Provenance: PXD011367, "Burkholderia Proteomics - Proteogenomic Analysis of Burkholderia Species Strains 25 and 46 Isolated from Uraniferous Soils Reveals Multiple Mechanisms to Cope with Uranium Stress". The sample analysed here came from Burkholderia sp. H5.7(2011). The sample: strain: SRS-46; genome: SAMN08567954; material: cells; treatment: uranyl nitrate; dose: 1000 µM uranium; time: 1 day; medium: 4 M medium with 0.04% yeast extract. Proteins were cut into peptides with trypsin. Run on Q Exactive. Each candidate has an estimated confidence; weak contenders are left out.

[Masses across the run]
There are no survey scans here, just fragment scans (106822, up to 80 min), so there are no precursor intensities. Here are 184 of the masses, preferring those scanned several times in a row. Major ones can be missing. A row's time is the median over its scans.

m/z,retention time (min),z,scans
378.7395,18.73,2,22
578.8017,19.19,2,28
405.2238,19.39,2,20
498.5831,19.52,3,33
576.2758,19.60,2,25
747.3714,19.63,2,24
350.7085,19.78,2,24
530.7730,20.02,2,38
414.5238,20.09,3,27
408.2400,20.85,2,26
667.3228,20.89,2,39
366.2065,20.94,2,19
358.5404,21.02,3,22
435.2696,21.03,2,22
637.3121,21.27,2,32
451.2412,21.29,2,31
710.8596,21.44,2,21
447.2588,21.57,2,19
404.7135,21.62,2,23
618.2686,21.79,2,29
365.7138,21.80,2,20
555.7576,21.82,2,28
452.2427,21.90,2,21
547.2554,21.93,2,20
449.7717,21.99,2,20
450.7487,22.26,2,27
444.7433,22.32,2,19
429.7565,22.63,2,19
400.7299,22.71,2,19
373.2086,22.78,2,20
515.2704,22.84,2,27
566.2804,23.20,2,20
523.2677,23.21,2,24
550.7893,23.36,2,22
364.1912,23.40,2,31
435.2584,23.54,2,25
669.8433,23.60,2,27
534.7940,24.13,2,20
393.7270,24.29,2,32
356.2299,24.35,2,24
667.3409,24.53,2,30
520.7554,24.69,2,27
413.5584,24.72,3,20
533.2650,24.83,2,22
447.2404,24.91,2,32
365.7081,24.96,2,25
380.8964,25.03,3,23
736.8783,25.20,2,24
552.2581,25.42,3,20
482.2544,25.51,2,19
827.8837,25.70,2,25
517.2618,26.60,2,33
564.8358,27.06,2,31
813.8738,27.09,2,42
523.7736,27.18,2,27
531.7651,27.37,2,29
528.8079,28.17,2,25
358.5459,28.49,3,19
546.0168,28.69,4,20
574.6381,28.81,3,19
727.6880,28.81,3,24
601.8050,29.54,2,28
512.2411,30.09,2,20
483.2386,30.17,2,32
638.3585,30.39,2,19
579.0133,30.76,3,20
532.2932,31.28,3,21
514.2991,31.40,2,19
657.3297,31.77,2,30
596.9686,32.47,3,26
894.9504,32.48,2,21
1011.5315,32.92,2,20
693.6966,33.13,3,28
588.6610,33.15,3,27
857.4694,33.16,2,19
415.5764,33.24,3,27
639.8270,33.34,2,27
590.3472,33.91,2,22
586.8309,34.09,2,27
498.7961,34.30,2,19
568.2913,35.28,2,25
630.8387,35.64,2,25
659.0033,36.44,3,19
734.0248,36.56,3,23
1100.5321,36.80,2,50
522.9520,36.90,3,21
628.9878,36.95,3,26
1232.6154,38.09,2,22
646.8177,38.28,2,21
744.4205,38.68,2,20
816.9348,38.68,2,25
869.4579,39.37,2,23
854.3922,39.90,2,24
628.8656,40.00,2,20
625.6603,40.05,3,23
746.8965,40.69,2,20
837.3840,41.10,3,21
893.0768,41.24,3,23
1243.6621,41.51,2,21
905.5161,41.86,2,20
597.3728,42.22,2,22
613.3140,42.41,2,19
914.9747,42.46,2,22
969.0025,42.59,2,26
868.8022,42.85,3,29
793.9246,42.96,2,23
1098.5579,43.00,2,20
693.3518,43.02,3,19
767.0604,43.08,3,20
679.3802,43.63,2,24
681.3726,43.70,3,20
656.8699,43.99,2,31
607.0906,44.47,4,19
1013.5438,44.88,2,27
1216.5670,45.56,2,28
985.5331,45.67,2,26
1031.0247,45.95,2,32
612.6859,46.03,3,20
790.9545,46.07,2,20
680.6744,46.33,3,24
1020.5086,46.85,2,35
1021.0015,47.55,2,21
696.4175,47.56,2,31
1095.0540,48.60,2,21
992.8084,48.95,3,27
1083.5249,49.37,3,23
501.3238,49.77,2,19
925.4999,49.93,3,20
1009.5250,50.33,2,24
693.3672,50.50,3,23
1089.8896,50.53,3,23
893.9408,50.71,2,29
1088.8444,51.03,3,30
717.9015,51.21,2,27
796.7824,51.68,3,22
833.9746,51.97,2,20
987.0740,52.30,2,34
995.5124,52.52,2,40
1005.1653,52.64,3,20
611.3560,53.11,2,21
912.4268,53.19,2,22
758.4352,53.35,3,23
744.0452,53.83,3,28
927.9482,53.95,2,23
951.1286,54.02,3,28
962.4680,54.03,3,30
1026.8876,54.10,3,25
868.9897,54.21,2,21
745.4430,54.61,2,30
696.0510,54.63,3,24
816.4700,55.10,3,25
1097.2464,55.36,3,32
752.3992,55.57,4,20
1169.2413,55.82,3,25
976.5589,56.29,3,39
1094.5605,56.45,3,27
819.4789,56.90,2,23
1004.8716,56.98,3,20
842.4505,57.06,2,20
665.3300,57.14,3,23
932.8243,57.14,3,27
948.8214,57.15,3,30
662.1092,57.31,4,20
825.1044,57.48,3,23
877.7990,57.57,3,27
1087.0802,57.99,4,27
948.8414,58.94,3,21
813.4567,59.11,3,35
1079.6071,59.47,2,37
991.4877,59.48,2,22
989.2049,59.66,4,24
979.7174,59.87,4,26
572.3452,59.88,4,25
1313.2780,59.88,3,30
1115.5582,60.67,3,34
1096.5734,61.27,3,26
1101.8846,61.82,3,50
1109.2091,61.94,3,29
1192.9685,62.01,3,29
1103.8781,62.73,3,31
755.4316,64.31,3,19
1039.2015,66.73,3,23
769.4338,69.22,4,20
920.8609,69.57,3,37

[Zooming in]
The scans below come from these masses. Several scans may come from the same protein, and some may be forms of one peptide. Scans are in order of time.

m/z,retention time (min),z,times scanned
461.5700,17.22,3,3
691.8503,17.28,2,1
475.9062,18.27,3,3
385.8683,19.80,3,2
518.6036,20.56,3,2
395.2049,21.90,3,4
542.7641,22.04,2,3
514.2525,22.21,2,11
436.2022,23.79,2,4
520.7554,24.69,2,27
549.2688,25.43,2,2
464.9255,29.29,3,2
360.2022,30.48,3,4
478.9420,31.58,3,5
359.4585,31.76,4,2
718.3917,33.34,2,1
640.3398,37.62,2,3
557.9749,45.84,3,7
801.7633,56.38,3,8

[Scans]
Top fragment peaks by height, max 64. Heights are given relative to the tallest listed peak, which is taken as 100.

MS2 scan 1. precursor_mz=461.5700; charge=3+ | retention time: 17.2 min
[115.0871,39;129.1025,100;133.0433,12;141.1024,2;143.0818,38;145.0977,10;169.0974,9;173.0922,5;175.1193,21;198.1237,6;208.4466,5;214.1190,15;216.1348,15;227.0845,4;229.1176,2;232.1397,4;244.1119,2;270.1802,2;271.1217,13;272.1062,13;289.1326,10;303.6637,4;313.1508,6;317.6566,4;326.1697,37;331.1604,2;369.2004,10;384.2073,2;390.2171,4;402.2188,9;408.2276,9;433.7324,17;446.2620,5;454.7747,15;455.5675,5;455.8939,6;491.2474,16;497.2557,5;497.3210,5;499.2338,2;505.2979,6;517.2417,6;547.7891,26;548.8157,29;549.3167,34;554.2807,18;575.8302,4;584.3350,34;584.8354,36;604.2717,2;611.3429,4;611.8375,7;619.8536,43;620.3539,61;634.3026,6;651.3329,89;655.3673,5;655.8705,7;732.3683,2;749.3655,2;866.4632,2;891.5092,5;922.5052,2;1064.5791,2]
Fragment annotation:
175.12  y1
232.14  y2
369.20  y3
497.26  y4
554.28  y5
651.33  y6
326.17  y6++
390.22  y7++
866.46  y8
433.73  y8++
491.25  y9++
547.79  y10++
611.84  y11++
408.23  y11+++
289.13  b2
402.22  b3
517.24  b4
604.27  b5
732.37  b6
634.30  y6-NH3
317.66  y6-NH3++
271.12  b2-H2O
272.11  b2-NH3
384.21  b3-H2O
499.23  b4-H2O
133.04  a1
455.57  parent-H2O+++
455.89  parent-NH3+++
313.15  int(DSK-H2O)
331.16  int(DSK)
Peptide candidates: {"C[Carbamidomethyl]KLDSKPGQHGR": "high, 99%"}

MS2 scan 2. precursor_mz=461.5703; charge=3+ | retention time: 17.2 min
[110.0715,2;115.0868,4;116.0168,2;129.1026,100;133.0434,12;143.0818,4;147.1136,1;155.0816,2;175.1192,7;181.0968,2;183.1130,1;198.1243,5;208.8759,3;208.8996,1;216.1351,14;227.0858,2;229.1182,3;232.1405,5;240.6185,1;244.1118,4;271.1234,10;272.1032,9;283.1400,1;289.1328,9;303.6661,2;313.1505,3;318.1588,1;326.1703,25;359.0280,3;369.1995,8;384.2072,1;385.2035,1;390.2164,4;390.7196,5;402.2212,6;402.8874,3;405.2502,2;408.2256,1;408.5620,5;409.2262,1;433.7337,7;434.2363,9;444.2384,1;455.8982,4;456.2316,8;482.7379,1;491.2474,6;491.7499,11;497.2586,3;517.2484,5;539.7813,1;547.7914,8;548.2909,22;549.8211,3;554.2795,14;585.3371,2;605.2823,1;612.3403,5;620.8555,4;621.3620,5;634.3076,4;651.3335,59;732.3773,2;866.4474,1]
The same precursor as scan 1 and at about the same time. Recurring here: that scan's y5, y6, y6++, y7++, y8++, y9++, y10++ and y11+++.
Fragment annotation:
175.12  y1
232.14  y2
369.20  y3
497.26  y4
554.28  y5
651.33  y6
326.17  y6++
390.22  y7++
433.73  y8++
491.25  y9++
547.79  y10++
408.23  y11+++
289.13  b2
402.22  b3
517.25  b4
732.38  b6
240.62  y4-NH3++
634.31  y6-NH3
482.74  y9-NH3++
271.12  b2-H2O
272.10  b2-NH3
384.21  b3-H2O
133.04  a1
455.90  parent-NH3+++
155.08  int(PG)
198.12  int(SK-H2O)
216.14  int(SK)
229.12  int(LD)
283.14  int(PGQ)
110.07  immonium H
Peptide candidates: {"C[Carbamidomethyl]KLDSKPGQHGR": "high, 99%"}

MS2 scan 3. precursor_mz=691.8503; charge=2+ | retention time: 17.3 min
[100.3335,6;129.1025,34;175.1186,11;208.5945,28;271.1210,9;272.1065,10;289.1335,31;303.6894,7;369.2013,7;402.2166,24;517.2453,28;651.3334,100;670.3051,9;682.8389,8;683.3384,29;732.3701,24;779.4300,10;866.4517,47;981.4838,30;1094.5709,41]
Same neutral mass as scan 1, in a different charge state and at about the same time. Recurring here: that scan's b2, b3, b4, b6, y1, y3, y6 and y8.
Fragment annotation:
175.12  y1
369.20  y3
651.33  y6
779.43  y7
866.45  y8
981.48  y9
1094.57  y10
289.13  b2
402.22  b3
517.25  b4
732.37  b6
271.12  b2-H2O
272.11  b2-NH3
682.84  parent-H2O++
683.34  parent-NH3++
Peptide candidates: {"C[Carbamidomethyl]KLDSKPGQHGR": "high, 99%"}

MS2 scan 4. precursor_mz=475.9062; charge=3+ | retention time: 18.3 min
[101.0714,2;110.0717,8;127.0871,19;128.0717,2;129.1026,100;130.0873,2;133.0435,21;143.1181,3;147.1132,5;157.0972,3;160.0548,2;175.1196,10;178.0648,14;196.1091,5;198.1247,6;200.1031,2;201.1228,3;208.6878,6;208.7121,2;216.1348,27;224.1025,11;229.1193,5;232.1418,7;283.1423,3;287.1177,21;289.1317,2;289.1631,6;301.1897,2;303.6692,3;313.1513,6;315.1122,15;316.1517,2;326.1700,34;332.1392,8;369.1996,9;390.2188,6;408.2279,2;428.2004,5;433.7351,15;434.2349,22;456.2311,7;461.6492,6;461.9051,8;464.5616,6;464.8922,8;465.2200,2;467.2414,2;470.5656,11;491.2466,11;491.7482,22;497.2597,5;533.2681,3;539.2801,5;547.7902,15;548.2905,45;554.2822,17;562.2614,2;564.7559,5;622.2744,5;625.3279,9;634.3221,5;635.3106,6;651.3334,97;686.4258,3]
Relative to scan 2, this peptide measures about 43.01 Da heavier. Shared peaks include that scan's y4, y5, y6, y6++, y7++, y8++, y9++ and y10++. Shifted by that mass: that scan's b2 to 332.14.
Fragment annotation:
175.12  y1
232.14  y2
369.20  y3
497.26  y4
554.28  y5
651.33  y6
326.17  y6++
390.22  y7++
433.74  y8++
491.25  y9++
547.79  y10++
332.14  b2
539.28  y10-NH3++
315.11  b2-NH3
428.20  b3-NH3
133.04  a1
198.12  int(SK-H2O)
201.12  int(LD-CO)
216.13  int(SK)
229.12  int(LD)
283.14  int(PGQ)
316.15  int(LDS)
101.07  immonium Q
110.07  immonium H
Peptide candidates: {"C[Carbamidomethyl]K[Carbamyl]LDSKPGQHGR": "fairly high, 85%"}

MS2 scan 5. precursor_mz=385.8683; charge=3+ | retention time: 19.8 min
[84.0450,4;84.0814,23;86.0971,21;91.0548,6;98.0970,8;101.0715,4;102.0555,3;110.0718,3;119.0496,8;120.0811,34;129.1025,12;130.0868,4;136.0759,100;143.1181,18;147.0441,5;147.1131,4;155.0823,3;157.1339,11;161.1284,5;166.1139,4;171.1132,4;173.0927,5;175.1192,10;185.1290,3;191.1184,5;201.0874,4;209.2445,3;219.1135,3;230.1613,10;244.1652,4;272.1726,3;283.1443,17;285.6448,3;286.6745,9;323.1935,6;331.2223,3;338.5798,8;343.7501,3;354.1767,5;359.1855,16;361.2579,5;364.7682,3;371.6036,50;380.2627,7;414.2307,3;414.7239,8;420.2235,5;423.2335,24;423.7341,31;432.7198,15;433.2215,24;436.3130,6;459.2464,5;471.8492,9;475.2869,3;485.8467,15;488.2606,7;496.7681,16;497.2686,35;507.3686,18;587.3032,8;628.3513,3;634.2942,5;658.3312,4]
Fragment annotation:
147.11  y1
230.16  y3++
323.19  y5++
423.23  y7++
496.77  y8++
129.10  y1-H2O
130.09  y1-NH3
628.35  y5-NH3
414.23  y7-H2O++
414.72  y7-NH3++
283.14  a2
84.05  immonium E-H2O
84.08  immonium K-NH3
102.06  immonium E
120.08  immonium F
136.08  immonium Y
Peptide candidates: {"YFAEADRRK": "high, 99%"}

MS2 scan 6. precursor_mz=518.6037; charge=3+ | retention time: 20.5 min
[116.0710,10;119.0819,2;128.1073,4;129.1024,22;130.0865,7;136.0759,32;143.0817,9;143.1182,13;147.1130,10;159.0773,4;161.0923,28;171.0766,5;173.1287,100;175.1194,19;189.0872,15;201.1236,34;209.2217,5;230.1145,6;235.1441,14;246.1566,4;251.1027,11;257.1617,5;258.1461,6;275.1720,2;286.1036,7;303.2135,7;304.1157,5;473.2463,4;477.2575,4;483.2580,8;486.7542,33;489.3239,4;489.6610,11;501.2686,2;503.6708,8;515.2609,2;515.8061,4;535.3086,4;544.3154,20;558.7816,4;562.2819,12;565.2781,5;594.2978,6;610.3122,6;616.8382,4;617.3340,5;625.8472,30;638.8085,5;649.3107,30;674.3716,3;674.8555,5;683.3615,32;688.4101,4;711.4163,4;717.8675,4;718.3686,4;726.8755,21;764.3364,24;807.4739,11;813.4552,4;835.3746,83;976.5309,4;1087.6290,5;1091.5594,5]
Fragment annotation:
147.11  y1
275.17  y2
688.41  y5
515.81  y8++
1087.63  y9
544.32  y9++
625.85  y10++
683.36  y11++
726.88  y12++
189.09  b2
304.12  b3
129.10  y1-H2O
130.09  y1-NH3
257.16  y2-H2O
258.15  y2-NH3
535.31  y9-H2O++
616.84  y10-H2O++
617.33  y10-NH3++
717.87  y12-H2O++
718.37  y12-NH3++
171.08  b2-H2O
286.10  b3-H2O
161.09  a2
136.08  immonium Y
Peptide candidates: {"TSDYGTQLREKQK": "high, 99%"}

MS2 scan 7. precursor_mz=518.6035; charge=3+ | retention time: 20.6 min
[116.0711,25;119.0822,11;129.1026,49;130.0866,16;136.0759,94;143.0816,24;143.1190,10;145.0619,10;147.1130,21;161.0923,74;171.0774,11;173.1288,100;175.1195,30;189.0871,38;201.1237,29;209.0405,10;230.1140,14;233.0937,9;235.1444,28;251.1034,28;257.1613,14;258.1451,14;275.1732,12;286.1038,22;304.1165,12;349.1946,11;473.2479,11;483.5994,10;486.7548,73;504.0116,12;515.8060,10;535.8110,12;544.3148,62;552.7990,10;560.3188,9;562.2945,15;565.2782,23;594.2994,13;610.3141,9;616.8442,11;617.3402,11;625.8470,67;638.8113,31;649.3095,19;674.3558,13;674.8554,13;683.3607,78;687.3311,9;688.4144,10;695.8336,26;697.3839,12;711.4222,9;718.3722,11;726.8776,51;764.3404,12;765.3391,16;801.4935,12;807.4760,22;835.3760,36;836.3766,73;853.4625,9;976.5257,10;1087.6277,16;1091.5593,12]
The same precursor as scan 6 and at about the same time. The peaks in common include scan 6's y2, y5, y8++, y9, y9++, y10++, y11++ and y12++.
Fragment annotation:
147.11  y1
275.17  y2
688.41  y5
801.49  y6
515.81  y8++
1087.63  y9
544.31  y9++
625.85  y10++
683.36  y11++
726.88  y12++
189.09  b2
304.12  b3
129.10  y1-H2O
130.09  y1-NH3
257.16  y2-H2O
258.15  y2-NH3
616.84  y10-H2O++
617.34  y10-NH3++
674.36  y11-H2O++
674.86  y11-NH3++
718.37  y12-NH3++
171.08  b2-H2O
286.10  b3-H2O
695.83  b12-NH3++
161.09  a2
230.11  int(TQ)
136.08  immonium Y
Peptide candidates: {"TSDYGTQLREKQK": "high, 99%"}

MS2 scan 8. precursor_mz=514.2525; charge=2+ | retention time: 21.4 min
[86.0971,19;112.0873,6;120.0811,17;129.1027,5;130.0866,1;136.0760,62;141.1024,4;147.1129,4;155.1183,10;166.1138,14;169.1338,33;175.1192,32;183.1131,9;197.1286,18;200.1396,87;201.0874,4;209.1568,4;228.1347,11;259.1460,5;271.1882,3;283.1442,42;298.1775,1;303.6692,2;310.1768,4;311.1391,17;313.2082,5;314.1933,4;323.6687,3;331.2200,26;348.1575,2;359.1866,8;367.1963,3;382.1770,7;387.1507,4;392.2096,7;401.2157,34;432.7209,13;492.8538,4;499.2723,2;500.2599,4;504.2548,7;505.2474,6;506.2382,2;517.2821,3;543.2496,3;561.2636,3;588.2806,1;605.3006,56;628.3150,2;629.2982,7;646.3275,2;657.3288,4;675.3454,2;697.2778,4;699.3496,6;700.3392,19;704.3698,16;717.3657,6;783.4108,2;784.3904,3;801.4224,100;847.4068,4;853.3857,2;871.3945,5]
Compared with scan 5, this peptide measures about 128.09 Da lighter. Moved by the same mass, divided by the ion's charge: scan 5's y5++ to 259.15 (y4++ here), y7++ to 359.19 (y6++ here), y8++ to 432.72 (y7++ here).
Fragment annotation:
175.12  y1
331.22  y2
517.28  y4
259.15  y4++
646.33  y5
323.67  y5++
717.37  y6
359.19  y6++
432.72  y7++
311.14  b2
382.18  b3
697.28  b6
853.39  b7
313.21  y2-H2O
314.19  y2-NH3
499.27  y4-H2O
500.26  y4-NH3
628.32  y5-H2O
629.30  y5-NH3
699.35  y6-H2O
700.34  y6-NH3
847.41  y7-NH3
283.14  a2
505.25  parent-H2O++
348.16  int(FAE)
387.15  int(AEAD)
112.09  immonium R-NH3
120.08  immonium F
136.08  immonium Y
Peptide candidates: {"YFAEADRR": "high, 99%"}

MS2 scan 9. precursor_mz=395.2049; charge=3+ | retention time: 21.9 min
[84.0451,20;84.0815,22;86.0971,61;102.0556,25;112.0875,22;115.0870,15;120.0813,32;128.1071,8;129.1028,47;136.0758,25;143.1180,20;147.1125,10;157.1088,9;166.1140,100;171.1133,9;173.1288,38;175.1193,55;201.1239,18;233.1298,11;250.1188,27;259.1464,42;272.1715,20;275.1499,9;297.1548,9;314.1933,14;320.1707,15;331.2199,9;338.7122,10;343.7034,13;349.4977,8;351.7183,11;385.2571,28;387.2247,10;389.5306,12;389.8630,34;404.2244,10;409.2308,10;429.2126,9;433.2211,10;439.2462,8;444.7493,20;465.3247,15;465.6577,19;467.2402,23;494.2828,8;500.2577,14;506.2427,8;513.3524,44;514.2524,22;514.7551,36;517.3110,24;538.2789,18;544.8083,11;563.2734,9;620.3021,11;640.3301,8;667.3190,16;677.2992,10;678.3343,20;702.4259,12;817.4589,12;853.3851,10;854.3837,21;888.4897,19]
Against scan 8, the neutral mass is about 156.10 Da heavier. Shared peaks include that scan's y1, y2 and y4++. Shifted by that mass: that scan's b2 to 467.24 (b3 here), b3 to 538.28 (b4 here), b6 to 853.39 (b7 here).
Fragment annotation:
175.12  y1
331.22  y2
166.11  y2++
259.15  y4++
514.25  y8++
320.17  b2
467.24  b3
538.28  b4
667.32  b5
853.39  b7
157.11  y1-H2O
314.19  y2-NH3
500.26  y4-NH3
439.25  a3
389.53  parent-NH3+++
84.05  immonium E-H2O
102.06  immonium E
112.09  immonium R-NH3
120.08  immonium F
136.08  immonium Y
Peptide candidates: {"RYFAEADRR": "high, 99%"}

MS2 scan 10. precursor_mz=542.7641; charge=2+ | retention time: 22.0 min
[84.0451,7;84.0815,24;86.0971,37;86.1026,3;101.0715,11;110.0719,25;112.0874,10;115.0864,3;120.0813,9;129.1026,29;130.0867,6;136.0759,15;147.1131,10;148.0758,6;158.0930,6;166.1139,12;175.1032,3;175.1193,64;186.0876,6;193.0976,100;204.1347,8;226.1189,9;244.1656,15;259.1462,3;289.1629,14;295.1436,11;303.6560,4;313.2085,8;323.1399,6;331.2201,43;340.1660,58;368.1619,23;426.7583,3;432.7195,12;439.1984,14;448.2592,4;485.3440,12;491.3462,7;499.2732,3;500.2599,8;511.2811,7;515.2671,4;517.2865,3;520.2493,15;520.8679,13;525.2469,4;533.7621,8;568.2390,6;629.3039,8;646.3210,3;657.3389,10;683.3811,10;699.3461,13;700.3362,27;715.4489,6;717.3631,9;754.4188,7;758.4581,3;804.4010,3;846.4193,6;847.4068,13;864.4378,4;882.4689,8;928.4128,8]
Relative to scan 8, this peptide measures about 57.02 Da heavier. The peaks in common include that scan's y1, y2, y4, y4++, y5, y6 and y7++. Moved by the same mass: scan 8's b2 to 368.16, b3 to 439.20.
Fragment annotation:
175.12  y1
331.22  y2
517.29  y4
259.15  y4++
646.32  y5
717.36  y6
864.44  y7
432.72  y7++
368.16  b2
439.20  b3
568.24  b4
158.09  y1-NH3
313.21  y2-H2O
499.27  y4-H2O
500.26  y4-NH3
629.30  y5-NH3
699.35  y6-H2O
700.34  y6-NH3
846.42  y7-H2O
847.41  y7-NH3
193.10  a1
340.17  a2
533.76  parent-H2O++
84.05  immonium E-H2O
112.09  immonium R-NH3
120.08  immonium F
136.08  immonium Y
Peptide candidates: {"[Carbamidomethyl]-YFAEADRR": "fairly high, 90%"}

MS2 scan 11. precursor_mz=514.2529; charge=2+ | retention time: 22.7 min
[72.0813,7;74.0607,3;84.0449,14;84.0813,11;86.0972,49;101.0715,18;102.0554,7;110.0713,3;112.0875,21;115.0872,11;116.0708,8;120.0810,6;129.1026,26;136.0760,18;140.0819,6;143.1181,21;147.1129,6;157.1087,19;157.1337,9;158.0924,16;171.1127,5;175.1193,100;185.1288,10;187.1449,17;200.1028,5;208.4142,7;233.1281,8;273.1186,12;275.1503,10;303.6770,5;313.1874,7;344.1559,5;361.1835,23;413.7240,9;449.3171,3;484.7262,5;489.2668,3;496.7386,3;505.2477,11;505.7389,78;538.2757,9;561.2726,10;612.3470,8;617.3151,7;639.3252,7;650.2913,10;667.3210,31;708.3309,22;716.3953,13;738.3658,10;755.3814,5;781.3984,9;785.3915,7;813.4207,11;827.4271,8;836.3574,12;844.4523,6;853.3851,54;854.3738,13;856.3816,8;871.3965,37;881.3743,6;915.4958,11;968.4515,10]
Relative to scan 9, this peptide measures about 156.10 Da lighter. The peaks in common include that scan's b4, b5, b7 and y1.
Fragment annotation:
175.12  y1
361.18  y3
708.33  y6
871.40  y7
538.28  b4
667.32  b5
853.39  b7
157.11  y1-H2O
158.09  y1-NH3
273.12  y2-NH3
344.16  y3-NH3
854.37  y7-NH3
650.29  b5-NH3
836.36  b7-NH3
639.33  a5
505.25  parent-H2O++
505.74  parent-NH3++
84.04  immonium E-H2O
102.06  immonium E
112.09  immonium R-NH3
120.08  immonium F
136.08  immonium Y
Peptide candidates: {"RYFAEADR": "high, 99%"}
Probably mixed in: IAQVQDQVK, 2+, precursor 514.79. Ions: y1 147.11, b2 185.13, b3 313.19, y4 489.27, y6 716.40, y7 844.45, y8 915.50

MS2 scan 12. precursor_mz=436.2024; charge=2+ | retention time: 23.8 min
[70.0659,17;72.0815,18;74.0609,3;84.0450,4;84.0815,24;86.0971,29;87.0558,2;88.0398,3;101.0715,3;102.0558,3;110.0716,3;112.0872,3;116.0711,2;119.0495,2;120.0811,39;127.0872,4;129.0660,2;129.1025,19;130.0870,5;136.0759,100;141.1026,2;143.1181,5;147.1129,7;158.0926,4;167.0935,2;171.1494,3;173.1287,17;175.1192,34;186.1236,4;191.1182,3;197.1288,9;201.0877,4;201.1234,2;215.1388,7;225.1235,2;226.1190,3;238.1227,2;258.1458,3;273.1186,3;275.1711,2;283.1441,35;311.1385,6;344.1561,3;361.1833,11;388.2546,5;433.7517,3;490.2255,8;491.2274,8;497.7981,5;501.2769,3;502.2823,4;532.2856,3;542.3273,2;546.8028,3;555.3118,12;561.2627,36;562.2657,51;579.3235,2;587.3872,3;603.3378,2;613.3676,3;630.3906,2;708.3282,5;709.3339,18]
Relative to scan 8, this peptide measures about 156.10 Da lighter. The peaks in common include that scan's b2 and y1. Moved by the same mass: that scan's y4 to 361.18 (y3 here), y5 to 490.23 (y4 here), y6 to 561.26 (y5 here).
Fragment annotation:
175.12  y1
361.18  y3
490.23  y4
561.26  y5
708.33  y6
311.14  b2
158.09  y1-NH3
273.12  y2-NH3
344.16  y3-NH3
283.14  a2
201.09  int(AE)
84.05  immonium E-H2O
88.04  immonium D
102.06  immonium E
112.09  immonium R-NH3
120.08  immonium F
136.08  immonium Y
Peptide candidates: {"YFAEADR": "high, 99%"}

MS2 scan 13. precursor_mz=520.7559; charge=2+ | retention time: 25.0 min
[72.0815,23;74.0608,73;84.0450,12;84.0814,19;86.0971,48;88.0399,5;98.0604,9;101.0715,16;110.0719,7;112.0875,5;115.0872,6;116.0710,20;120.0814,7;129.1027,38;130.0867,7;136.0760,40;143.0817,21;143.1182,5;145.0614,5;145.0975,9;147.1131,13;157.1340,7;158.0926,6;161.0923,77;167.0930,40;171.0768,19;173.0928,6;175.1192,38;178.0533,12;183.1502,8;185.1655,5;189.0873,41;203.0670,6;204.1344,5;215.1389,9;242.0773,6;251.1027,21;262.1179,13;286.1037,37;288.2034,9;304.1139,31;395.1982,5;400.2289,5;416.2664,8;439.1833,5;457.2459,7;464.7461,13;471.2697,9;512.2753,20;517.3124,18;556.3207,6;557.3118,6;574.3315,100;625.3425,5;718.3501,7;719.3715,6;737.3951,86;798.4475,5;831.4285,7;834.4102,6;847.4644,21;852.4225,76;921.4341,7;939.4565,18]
Against scan 7, this peptide measures about 513.29 Da lighter. Recurring here: that scan's b2 and b3. Moved by the same mass: that scan's y5 to 175.12 (y1 here), y6 to 288.20 (y2 here), y9 to 574.33 (y5 here).
Fragment annotation:
175.12  y1
288.20  y2
416.27  y3
517.31  y4
574.33  y5
737.40  y6
852.42  y7
939.46  y8
189.09  b2
304.11  b3
158.09  y1-NH3
556.32  y5-H2O
834.41  y7-H2O
171.08  b2-H2O
286.10  b3-H2O
74.06  a1
161.09  a2
203.07  int(SD)
84.05  immonium Q-NH3
86.10  immonium L/I
88.04  immonium D
101.07  immonium Q
112.09  immonium R-NH3
136.08  immonium Y
Peptide candidates: {"TSDYGTQLR": "high, 99%"}

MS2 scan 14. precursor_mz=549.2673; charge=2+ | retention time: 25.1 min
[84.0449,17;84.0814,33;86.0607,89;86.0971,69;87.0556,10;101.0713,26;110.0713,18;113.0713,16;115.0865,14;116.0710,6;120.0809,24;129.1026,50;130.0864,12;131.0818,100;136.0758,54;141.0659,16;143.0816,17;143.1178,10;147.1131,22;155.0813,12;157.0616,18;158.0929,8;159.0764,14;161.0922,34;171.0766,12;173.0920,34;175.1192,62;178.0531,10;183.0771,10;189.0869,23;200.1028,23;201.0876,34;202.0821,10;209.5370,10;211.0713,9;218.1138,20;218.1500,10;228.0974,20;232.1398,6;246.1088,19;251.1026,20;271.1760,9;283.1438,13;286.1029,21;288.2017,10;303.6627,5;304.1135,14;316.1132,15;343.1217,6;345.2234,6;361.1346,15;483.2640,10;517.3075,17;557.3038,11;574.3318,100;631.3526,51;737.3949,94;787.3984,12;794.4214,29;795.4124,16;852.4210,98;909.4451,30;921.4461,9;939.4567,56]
Against scan 13, this peptide measures about 57.02 Da heavier. The peaks in common include scan 13's y1, y2, y4, y5, y6, y7 and y8. Moved by the same mass: scan 13's b2 to 246.11, b3 to 361.13.
Fragment annotation:
175.12  y1
288.20  y2
517.31  y4
574.33  y5
737.39  y6
852.42  y7
939.46  y8
159.08  b1
246.11  b2
361.13  b3
158.09  y1-NH3
271.18  y2-NH3
557.30  y5-NH3
921.45  y8-H2O
228.10  b2-H2O
343.12  b3-H2O
131.08  a1
218.11  a2
84.04  immonium Q-NH3
86.10  immonium L/I
101.07  immonium Q
136.08  immonium Y
Peptide candidates: {"[Carbamidomethyl]-TSDYGTQLR": "medium, 80%"}

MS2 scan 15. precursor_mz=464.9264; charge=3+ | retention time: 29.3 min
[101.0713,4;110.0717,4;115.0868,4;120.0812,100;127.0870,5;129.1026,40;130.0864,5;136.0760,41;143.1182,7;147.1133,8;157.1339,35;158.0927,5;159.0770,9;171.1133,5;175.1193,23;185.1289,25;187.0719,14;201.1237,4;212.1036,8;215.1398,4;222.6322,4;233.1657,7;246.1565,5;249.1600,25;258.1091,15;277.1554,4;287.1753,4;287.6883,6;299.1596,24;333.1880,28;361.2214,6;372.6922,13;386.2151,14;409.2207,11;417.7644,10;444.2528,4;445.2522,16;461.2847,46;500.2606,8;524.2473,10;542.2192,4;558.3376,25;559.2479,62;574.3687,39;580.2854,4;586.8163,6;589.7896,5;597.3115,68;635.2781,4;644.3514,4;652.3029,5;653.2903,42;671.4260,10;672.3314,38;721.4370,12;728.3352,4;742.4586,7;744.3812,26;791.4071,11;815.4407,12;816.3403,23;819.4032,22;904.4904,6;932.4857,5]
Fragment annotation:
175.12  y1
246.16  y2
333.19  y3
461.28  y4
574.37  y5
287.69  y5++
721.44  y6
361.22  y6++
417.76  y7++
559.25  b5
672.33  b6
819.40  b7
932.49  b8
158.09  y1-NH3
444.25  y4-NH3
222.63  y4-NH3++
542.22  b5-NH3
791.41  a7
904.49  a8
120.08  immonium F
Peptide candidates: {"REGTDLFLKSAR": "high, 99%"}

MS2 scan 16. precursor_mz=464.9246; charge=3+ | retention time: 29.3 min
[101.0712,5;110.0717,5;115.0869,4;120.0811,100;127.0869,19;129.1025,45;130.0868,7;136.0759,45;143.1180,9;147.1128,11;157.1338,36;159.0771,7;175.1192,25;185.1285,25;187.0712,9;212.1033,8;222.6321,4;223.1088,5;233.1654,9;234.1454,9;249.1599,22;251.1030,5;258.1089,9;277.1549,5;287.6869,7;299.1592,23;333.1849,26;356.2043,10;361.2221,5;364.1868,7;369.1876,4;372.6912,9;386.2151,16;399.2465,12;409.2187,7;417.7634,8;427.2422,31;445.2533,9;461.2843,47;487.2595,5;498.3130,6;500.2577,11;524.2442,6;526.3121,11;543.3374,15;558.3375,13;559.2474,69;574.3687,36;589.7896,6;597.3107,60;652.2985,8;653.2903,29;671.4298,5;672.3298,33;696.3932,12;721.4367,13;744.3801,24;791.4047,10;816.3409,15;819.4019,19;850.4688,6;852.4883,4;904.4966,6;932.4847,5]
The same precursor as scan 15 and at about the same time. The peaks in common include scan 15's y1, y3, y4, y5, y5++, y6, y6++ and y7++.
Fragment annotation:
175.12  y1
333.18  y3
461.28  y4
574.37  y5
287.69  y5++
721.44  y6
361.22  y6++
417.76  y7++
559.25  b5
672.33  b6
819.40  b7
932.48  b8
222.63  y4-NH3++
791.40  a7
120.08  immonium F
Peptide candidates: {"REGTDLFLKSAR": "high, 99%"}

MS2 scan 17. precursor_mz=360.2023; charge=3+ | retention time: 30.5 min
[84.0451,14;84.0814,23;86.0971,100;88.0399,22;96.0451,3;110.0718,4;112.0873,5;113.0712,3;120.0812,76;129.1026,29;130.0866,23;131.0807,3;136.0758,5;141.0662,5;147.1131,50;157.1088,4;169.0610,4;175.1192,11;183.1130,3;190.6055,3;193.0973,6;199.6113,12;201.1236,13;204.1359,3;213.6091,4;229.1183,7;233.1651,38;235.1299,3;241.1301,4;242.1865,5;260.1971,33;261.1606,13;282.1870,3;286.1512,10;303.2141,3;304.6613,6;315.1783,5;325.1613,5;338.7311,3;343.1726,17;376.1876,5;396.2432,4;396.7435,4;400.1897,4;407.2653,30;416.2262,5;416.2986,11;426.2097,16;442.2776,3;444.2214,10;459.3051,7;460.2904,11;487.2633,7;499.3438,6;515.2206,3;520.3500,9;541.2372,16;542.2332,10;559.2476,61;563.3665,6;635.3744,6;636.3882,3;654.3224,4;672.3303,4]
Relative to scan 16, the neutral mass is about 314.17 Da lighter. Recurring here: that scan's b5 and b6. Moved by the same mass, divided by the ion's charge: scan 16's y4 to 147.11 (y1 here), y5 to 260.20 (y2 here), y6 to 407.27 (y3 here), y6++ to 204.14 (y3++ here).
Fragment annotation:
147.11  y1
260.20  y2
407.27  y3
204.14  y3++
520.35  y4
635.37  y5
286.15  b2
343.17  b3
444.22  b4
559.25  b5
672.33  b6
129.10  y1-H2O
130.09  y1-NH3
242.19  y2-H2O
325.16  b3-H2O
426.21  b4-H2O
213.61  b4-H2O++
541.24  b5-H2O
654.32  b6-H2O
315.18  a3
416.23  a4
201.12  int(DL-CO)
229.12  int(DL)
233.17  int(LF-CO)
261.16  int(LF)
376.19  int(DLF)
84.05  immonium E-H2O
84.08  immonium K-NH3
86.10  immonium L/I
88.04  immonium D
112.09  immonium R-NH3
120.08  immonium F
Peptide candidates: {"REGTDLFLK": "high, 99%"}

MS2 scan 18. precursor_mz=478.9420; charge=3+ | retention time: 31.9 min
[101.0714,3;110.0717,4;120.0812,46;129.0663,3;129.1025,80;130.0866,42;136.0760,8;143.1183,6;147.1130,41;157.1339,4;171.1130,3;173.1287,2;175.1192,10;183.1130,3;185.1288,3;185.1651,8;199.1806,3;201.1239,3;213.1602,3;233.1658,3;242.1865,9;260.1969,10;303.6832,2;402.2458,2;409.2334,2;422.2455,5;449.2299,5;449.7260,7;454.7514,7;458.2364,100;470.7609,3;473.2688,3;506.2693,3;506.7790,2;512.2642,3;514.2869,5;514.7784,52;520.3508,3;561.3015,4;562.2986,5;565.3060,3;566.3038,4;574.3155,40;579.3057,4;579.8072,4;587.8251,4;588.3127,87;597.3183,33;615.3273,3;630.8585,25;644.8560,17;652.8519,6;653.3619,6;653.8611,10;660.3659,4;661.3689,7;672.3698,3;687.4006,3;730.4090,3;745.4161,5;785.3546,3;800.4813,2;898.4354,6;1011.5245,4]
Compared with scan 17, this peptide measures about 356.22 Da heavier. Shared peaks include that scan's y1, y2 and y4.
Fragment annotation:
147.11  y1
260.20  y2
520.35  y4
661.37  y11++
201.12  b2
458.24  b8++
514.78  b9++
588.31  b10++
644.86  b11++
129.10  y1-H2O
130.09  y1-NH3
242.19  y2-H2O
652.85  y11-NH3++
183.11  b2-H2O
898.44  b8-NH3
449.23  b8-H2O++
449.73  b8-NH3++
1011.52  b9-NH3
506.27  b9-NH3++
579.31  b10-H2O++
173.13  a2
473.27  parent-NH3+++
120.08  immonium F
579.81  b10-H2O++ M+1
Peptide candidates: {"LSRREGTDLFLK": "high, 99%"}

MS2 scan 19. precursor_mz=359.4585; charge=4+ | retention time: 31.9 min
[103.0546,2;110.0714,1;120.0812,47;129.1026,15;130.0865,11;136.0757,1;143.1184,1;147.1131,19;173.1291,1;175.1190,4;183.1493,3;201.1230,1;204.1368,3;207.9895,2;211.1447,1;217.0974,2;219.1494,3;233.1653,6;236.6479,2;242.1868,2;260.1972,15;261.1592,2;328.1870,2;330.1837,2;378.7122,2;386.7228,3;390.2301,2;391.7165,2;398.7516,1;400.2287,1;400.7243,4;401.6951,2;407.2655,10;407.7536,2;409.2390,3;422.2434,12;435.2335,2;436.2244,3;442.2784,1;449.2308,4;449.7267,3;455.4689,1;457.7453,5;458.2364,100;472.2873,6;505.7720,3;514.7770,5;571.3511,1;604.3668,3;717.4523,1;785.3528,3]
Same neutral mass as scan 18, in a different charge state and at about the same time. Recurring here: that scan's b2, b8++, b9++, y1 and y2.
Fragment annotation:
147.11  y1
260.20  y2
407.27  y3
204.14  y3++
201.12  b2
400.72  b7++
458.24  b8++
514.78  b9++
129.10  y1-H2O
130.09  y1-NH3
242.19  y2-H2O
391.72  b7-H2O++
449.23  b8-H2O++
449.73  b8-NH3++
505.77  b9-H2O++
173.13  a2
233.17  int(LF-CO)
261.16  int(LF)
120.08  immonium F
Peptide candidates: {"LSRREGTDLFLK": "high, 99%"}

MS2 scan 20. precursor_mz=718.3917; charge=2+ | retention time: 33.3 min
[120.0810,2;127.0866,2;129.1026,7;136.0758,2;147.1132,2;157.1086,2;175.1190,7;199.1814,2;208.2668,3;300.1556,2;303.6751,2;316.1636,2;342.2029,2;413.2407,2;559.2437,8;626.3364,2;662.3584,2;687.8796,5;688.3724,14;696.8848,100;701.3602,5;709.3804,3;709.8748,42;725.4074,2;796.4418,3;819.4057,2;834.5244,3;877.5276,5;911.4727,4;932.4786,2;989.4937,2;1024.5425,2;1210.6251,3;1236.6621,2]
Fragment annotation:
175.12  y1
877.53  y7
559.24  b5
819.41  b7
932.48  b8
157.11  y1-H2O
316.16  y3-NH3
709.38  parent-H2O++
709.87  parent-NH3++
120.08  immonium F
Peptide candidates: {"REGTDLFLK[Carbamyl]SAR": "low, 40%"}

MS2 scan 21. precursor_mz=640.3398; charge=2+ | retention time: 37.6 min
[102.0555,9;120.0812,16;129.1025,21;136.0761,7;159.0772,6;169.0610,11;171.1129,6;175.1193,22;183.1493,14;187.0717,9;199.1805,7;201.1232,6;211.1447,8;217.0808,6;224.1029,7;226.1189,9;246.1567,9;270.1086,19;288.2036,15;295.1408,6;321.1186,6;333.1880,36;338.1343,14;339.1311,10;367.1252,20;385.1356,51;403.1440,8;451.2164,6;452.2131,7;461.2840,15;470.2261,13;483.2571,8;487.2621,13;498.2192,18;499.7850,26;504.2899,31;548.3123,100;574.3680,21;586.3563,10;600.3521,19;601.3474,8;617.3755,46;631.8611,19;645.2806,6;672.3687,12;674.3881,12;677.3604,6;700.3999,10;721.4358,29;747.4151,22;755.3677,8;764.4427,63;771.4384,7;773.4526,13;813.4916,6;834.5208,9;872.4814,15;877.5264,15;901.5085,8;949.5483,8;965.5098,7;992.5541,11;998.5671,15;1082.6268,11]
Compared with scan 15, the neutral mass is about 113.09 Da lighter. The peaks in common include scan 15's y1, y2 and y3.
Fragment annotation:
175.12  y1
246.16  y2
333.19  y3
504.29  y4
617.38  y5
764.44  y6
877.53  y7
992.55  y8
187.07  b2
403.14  b4
487.26  y4-NH3
600.35  y5-NH3
747.42  y6-NH3
169.06  b2-H2O
270.11  b3-H2O
385.14  b4-H2O
498.22  b5-H2O
102.06  a1
159.08  a2
217.08  int(TD)
120.08  immonium F
Peptide candidates: {"EGTDLFLK[Carbamyl]SAR": "fairly high, 90%"}

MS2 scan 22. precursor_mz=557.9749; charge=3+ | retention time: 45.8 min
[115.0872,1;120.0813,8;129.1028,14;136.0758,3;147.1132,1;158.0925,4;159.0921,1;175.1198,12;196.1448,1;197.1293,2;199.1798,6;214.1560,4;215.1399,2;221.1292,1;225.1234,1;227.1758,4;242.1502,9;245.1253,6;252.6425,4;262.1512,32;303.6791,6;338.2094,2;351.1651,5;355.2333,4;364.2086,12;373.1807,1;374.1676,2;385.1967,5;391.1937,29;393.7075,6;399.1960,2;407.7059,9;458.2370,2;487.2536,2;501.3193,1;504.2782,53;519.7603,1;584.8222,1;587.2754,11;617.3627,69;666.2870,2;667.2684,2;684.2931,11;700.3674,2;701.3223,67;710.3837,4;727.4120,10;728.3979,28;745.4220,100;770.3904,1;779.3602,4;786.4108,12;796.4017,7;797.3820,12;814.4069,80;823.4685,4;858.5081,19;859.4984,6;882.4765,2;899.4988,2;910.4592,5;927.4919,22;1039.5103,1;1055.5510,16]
Fragment annotation:
175.12  y1
262.15  y2
391.19  y3
504.28  y4
252.64  y4++
617.36  y5
745.42  y6
858.51  y7
458.24  b5
587.28  b6
701.32  b7
351.17  b7++
814.41  b8
407.71  b8++
927.49  b9
1055.55  b10
584.82  b11++
158.09  y1-NH3
245.13  y2-NH3
373.18  y3-H2O
374.17  y3-NH3
487.25  y4-NH3
727.41  y6-H2O
728.40  y6-NH3
364.21  y6-H2O++
684.29  b7-NH3
796.40  b8-H2O
797.38  b8-NH3
399.20  b8-NH3++
910.46  b9-NH3
519.76  b10-NH3++
786.41  a8
899.50  a9
199.18  int(LL-CO)
214.16  int(LQ-CO)
227.18  int(LL)
242.15  int(LQ)
355.23  int(LLQ)
Peptide candidates: {"KGNTGENLLQLLESR": "high, 99%"}

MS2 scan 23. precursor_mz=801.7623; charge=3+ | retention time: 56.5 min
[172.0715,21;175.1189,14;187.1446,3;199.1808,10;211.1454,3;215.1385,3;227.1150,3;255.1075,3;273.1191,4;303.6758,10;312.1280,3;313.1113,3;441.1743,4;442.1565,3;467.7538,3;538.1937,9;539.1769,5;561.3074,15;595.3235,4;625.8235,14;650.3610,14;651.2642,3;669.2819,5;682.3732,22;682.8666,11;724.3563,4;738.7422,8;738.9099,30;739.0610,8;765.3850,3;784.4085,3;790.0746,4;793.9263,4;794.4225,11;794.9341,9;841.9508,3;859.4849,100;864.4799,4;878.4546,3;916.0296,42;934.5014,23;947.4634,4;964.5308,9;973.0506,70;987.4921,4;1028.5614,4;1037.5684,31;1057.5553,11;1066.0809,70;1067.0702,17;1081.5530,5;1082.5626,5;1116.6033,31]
Fragment annotation:
175.12  y1
650.36  y5
765.39  y6
561.31  y9++
625.82  y10++
682.37  y11++
738.91  y12++
859.48  y14++
916.03  y15++
973.05  y16++
1037.57  y17++
1066.08  y18++
1116.60  y19++
172.07  b2
273.12  b3
794.42  y13-NH3++
964.53  y16-NH3++
1028.56  y17-H2O++
1057.56  y18-NH3++
255.11  b3-H2O
312.13  b4-H2O
313.11  b4-NH3
441.17  b5-H2O
442.16  b5-NH3
669.28  b7-NH3
Peptide candidates: {"GNTGENLLQLLESRLDNVVYR": "high, 99%"}

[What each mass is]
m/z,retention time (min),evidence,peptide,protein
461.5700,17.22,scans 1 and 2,C[Carbamidomethyl]KLDSKPGQHGR,rpsD
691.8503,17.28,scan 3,C[Carbamidomethyl]KLDSKPGQHGR,rpsD
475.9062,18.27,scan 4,C[Carbamidomethyl]K[Carbamyl]LDSKPGQHGR,rpsD
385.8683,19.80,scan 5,YFAEADRRK,rpsD
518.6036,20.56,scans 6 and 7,TSDYGTQLREKQK,rpsD
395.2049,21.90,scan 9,RYFAEADRR,rpsD
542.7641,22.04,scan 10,[Carbamidomethyl]-YFAEADRR,rpsD
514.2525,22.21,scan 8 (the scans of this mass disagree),YFAEADRR,rpsD
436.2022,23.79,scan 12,YFAEADR,rpsD
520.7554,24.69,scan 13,TSDYGTQLR,rpsD
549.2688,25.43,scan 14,[Carbamidomethyl]-TSDYGTQLR (uncertain),"rpsD, if the peptide is right"
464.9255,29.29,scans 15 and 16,REGTDLFLKSAR,rpsD
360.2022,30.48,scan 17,REGTDLFLK,rpsD
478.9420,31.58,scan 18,LSRREGTDLFLK,rpsD
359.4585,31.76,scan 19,LSRREGTDLFLK,rpsD
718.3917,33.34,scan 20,REGTDLFLK[Carbamyl]SAR (only a guess),"rpsD, if the peptide is right"
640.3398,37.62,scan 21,EGTDLFLK[Carbamyl]SAR,rpsD
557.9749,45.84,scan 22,KGNTGENLLQLLESR,rpsD
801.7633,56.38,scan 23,GNTGENLLQLLESRLDNVVYR,rpsD

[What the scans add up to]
- Scans 1, 2, 3, 4, 5, 6, 7, 8, 9, 10, 11, 12, 13, 15, 16, 17, 18, 19, 21, 22 and 23: 14 peptides of Small ribosomal subunit protein uS4 (rpsD, A0AB74D970, Burkholderia ubonensis). These scans cover residues 11-25, 32-43, 49-61 and 75-105 of its 207 residues. Scans 14 and 20 may belong here too.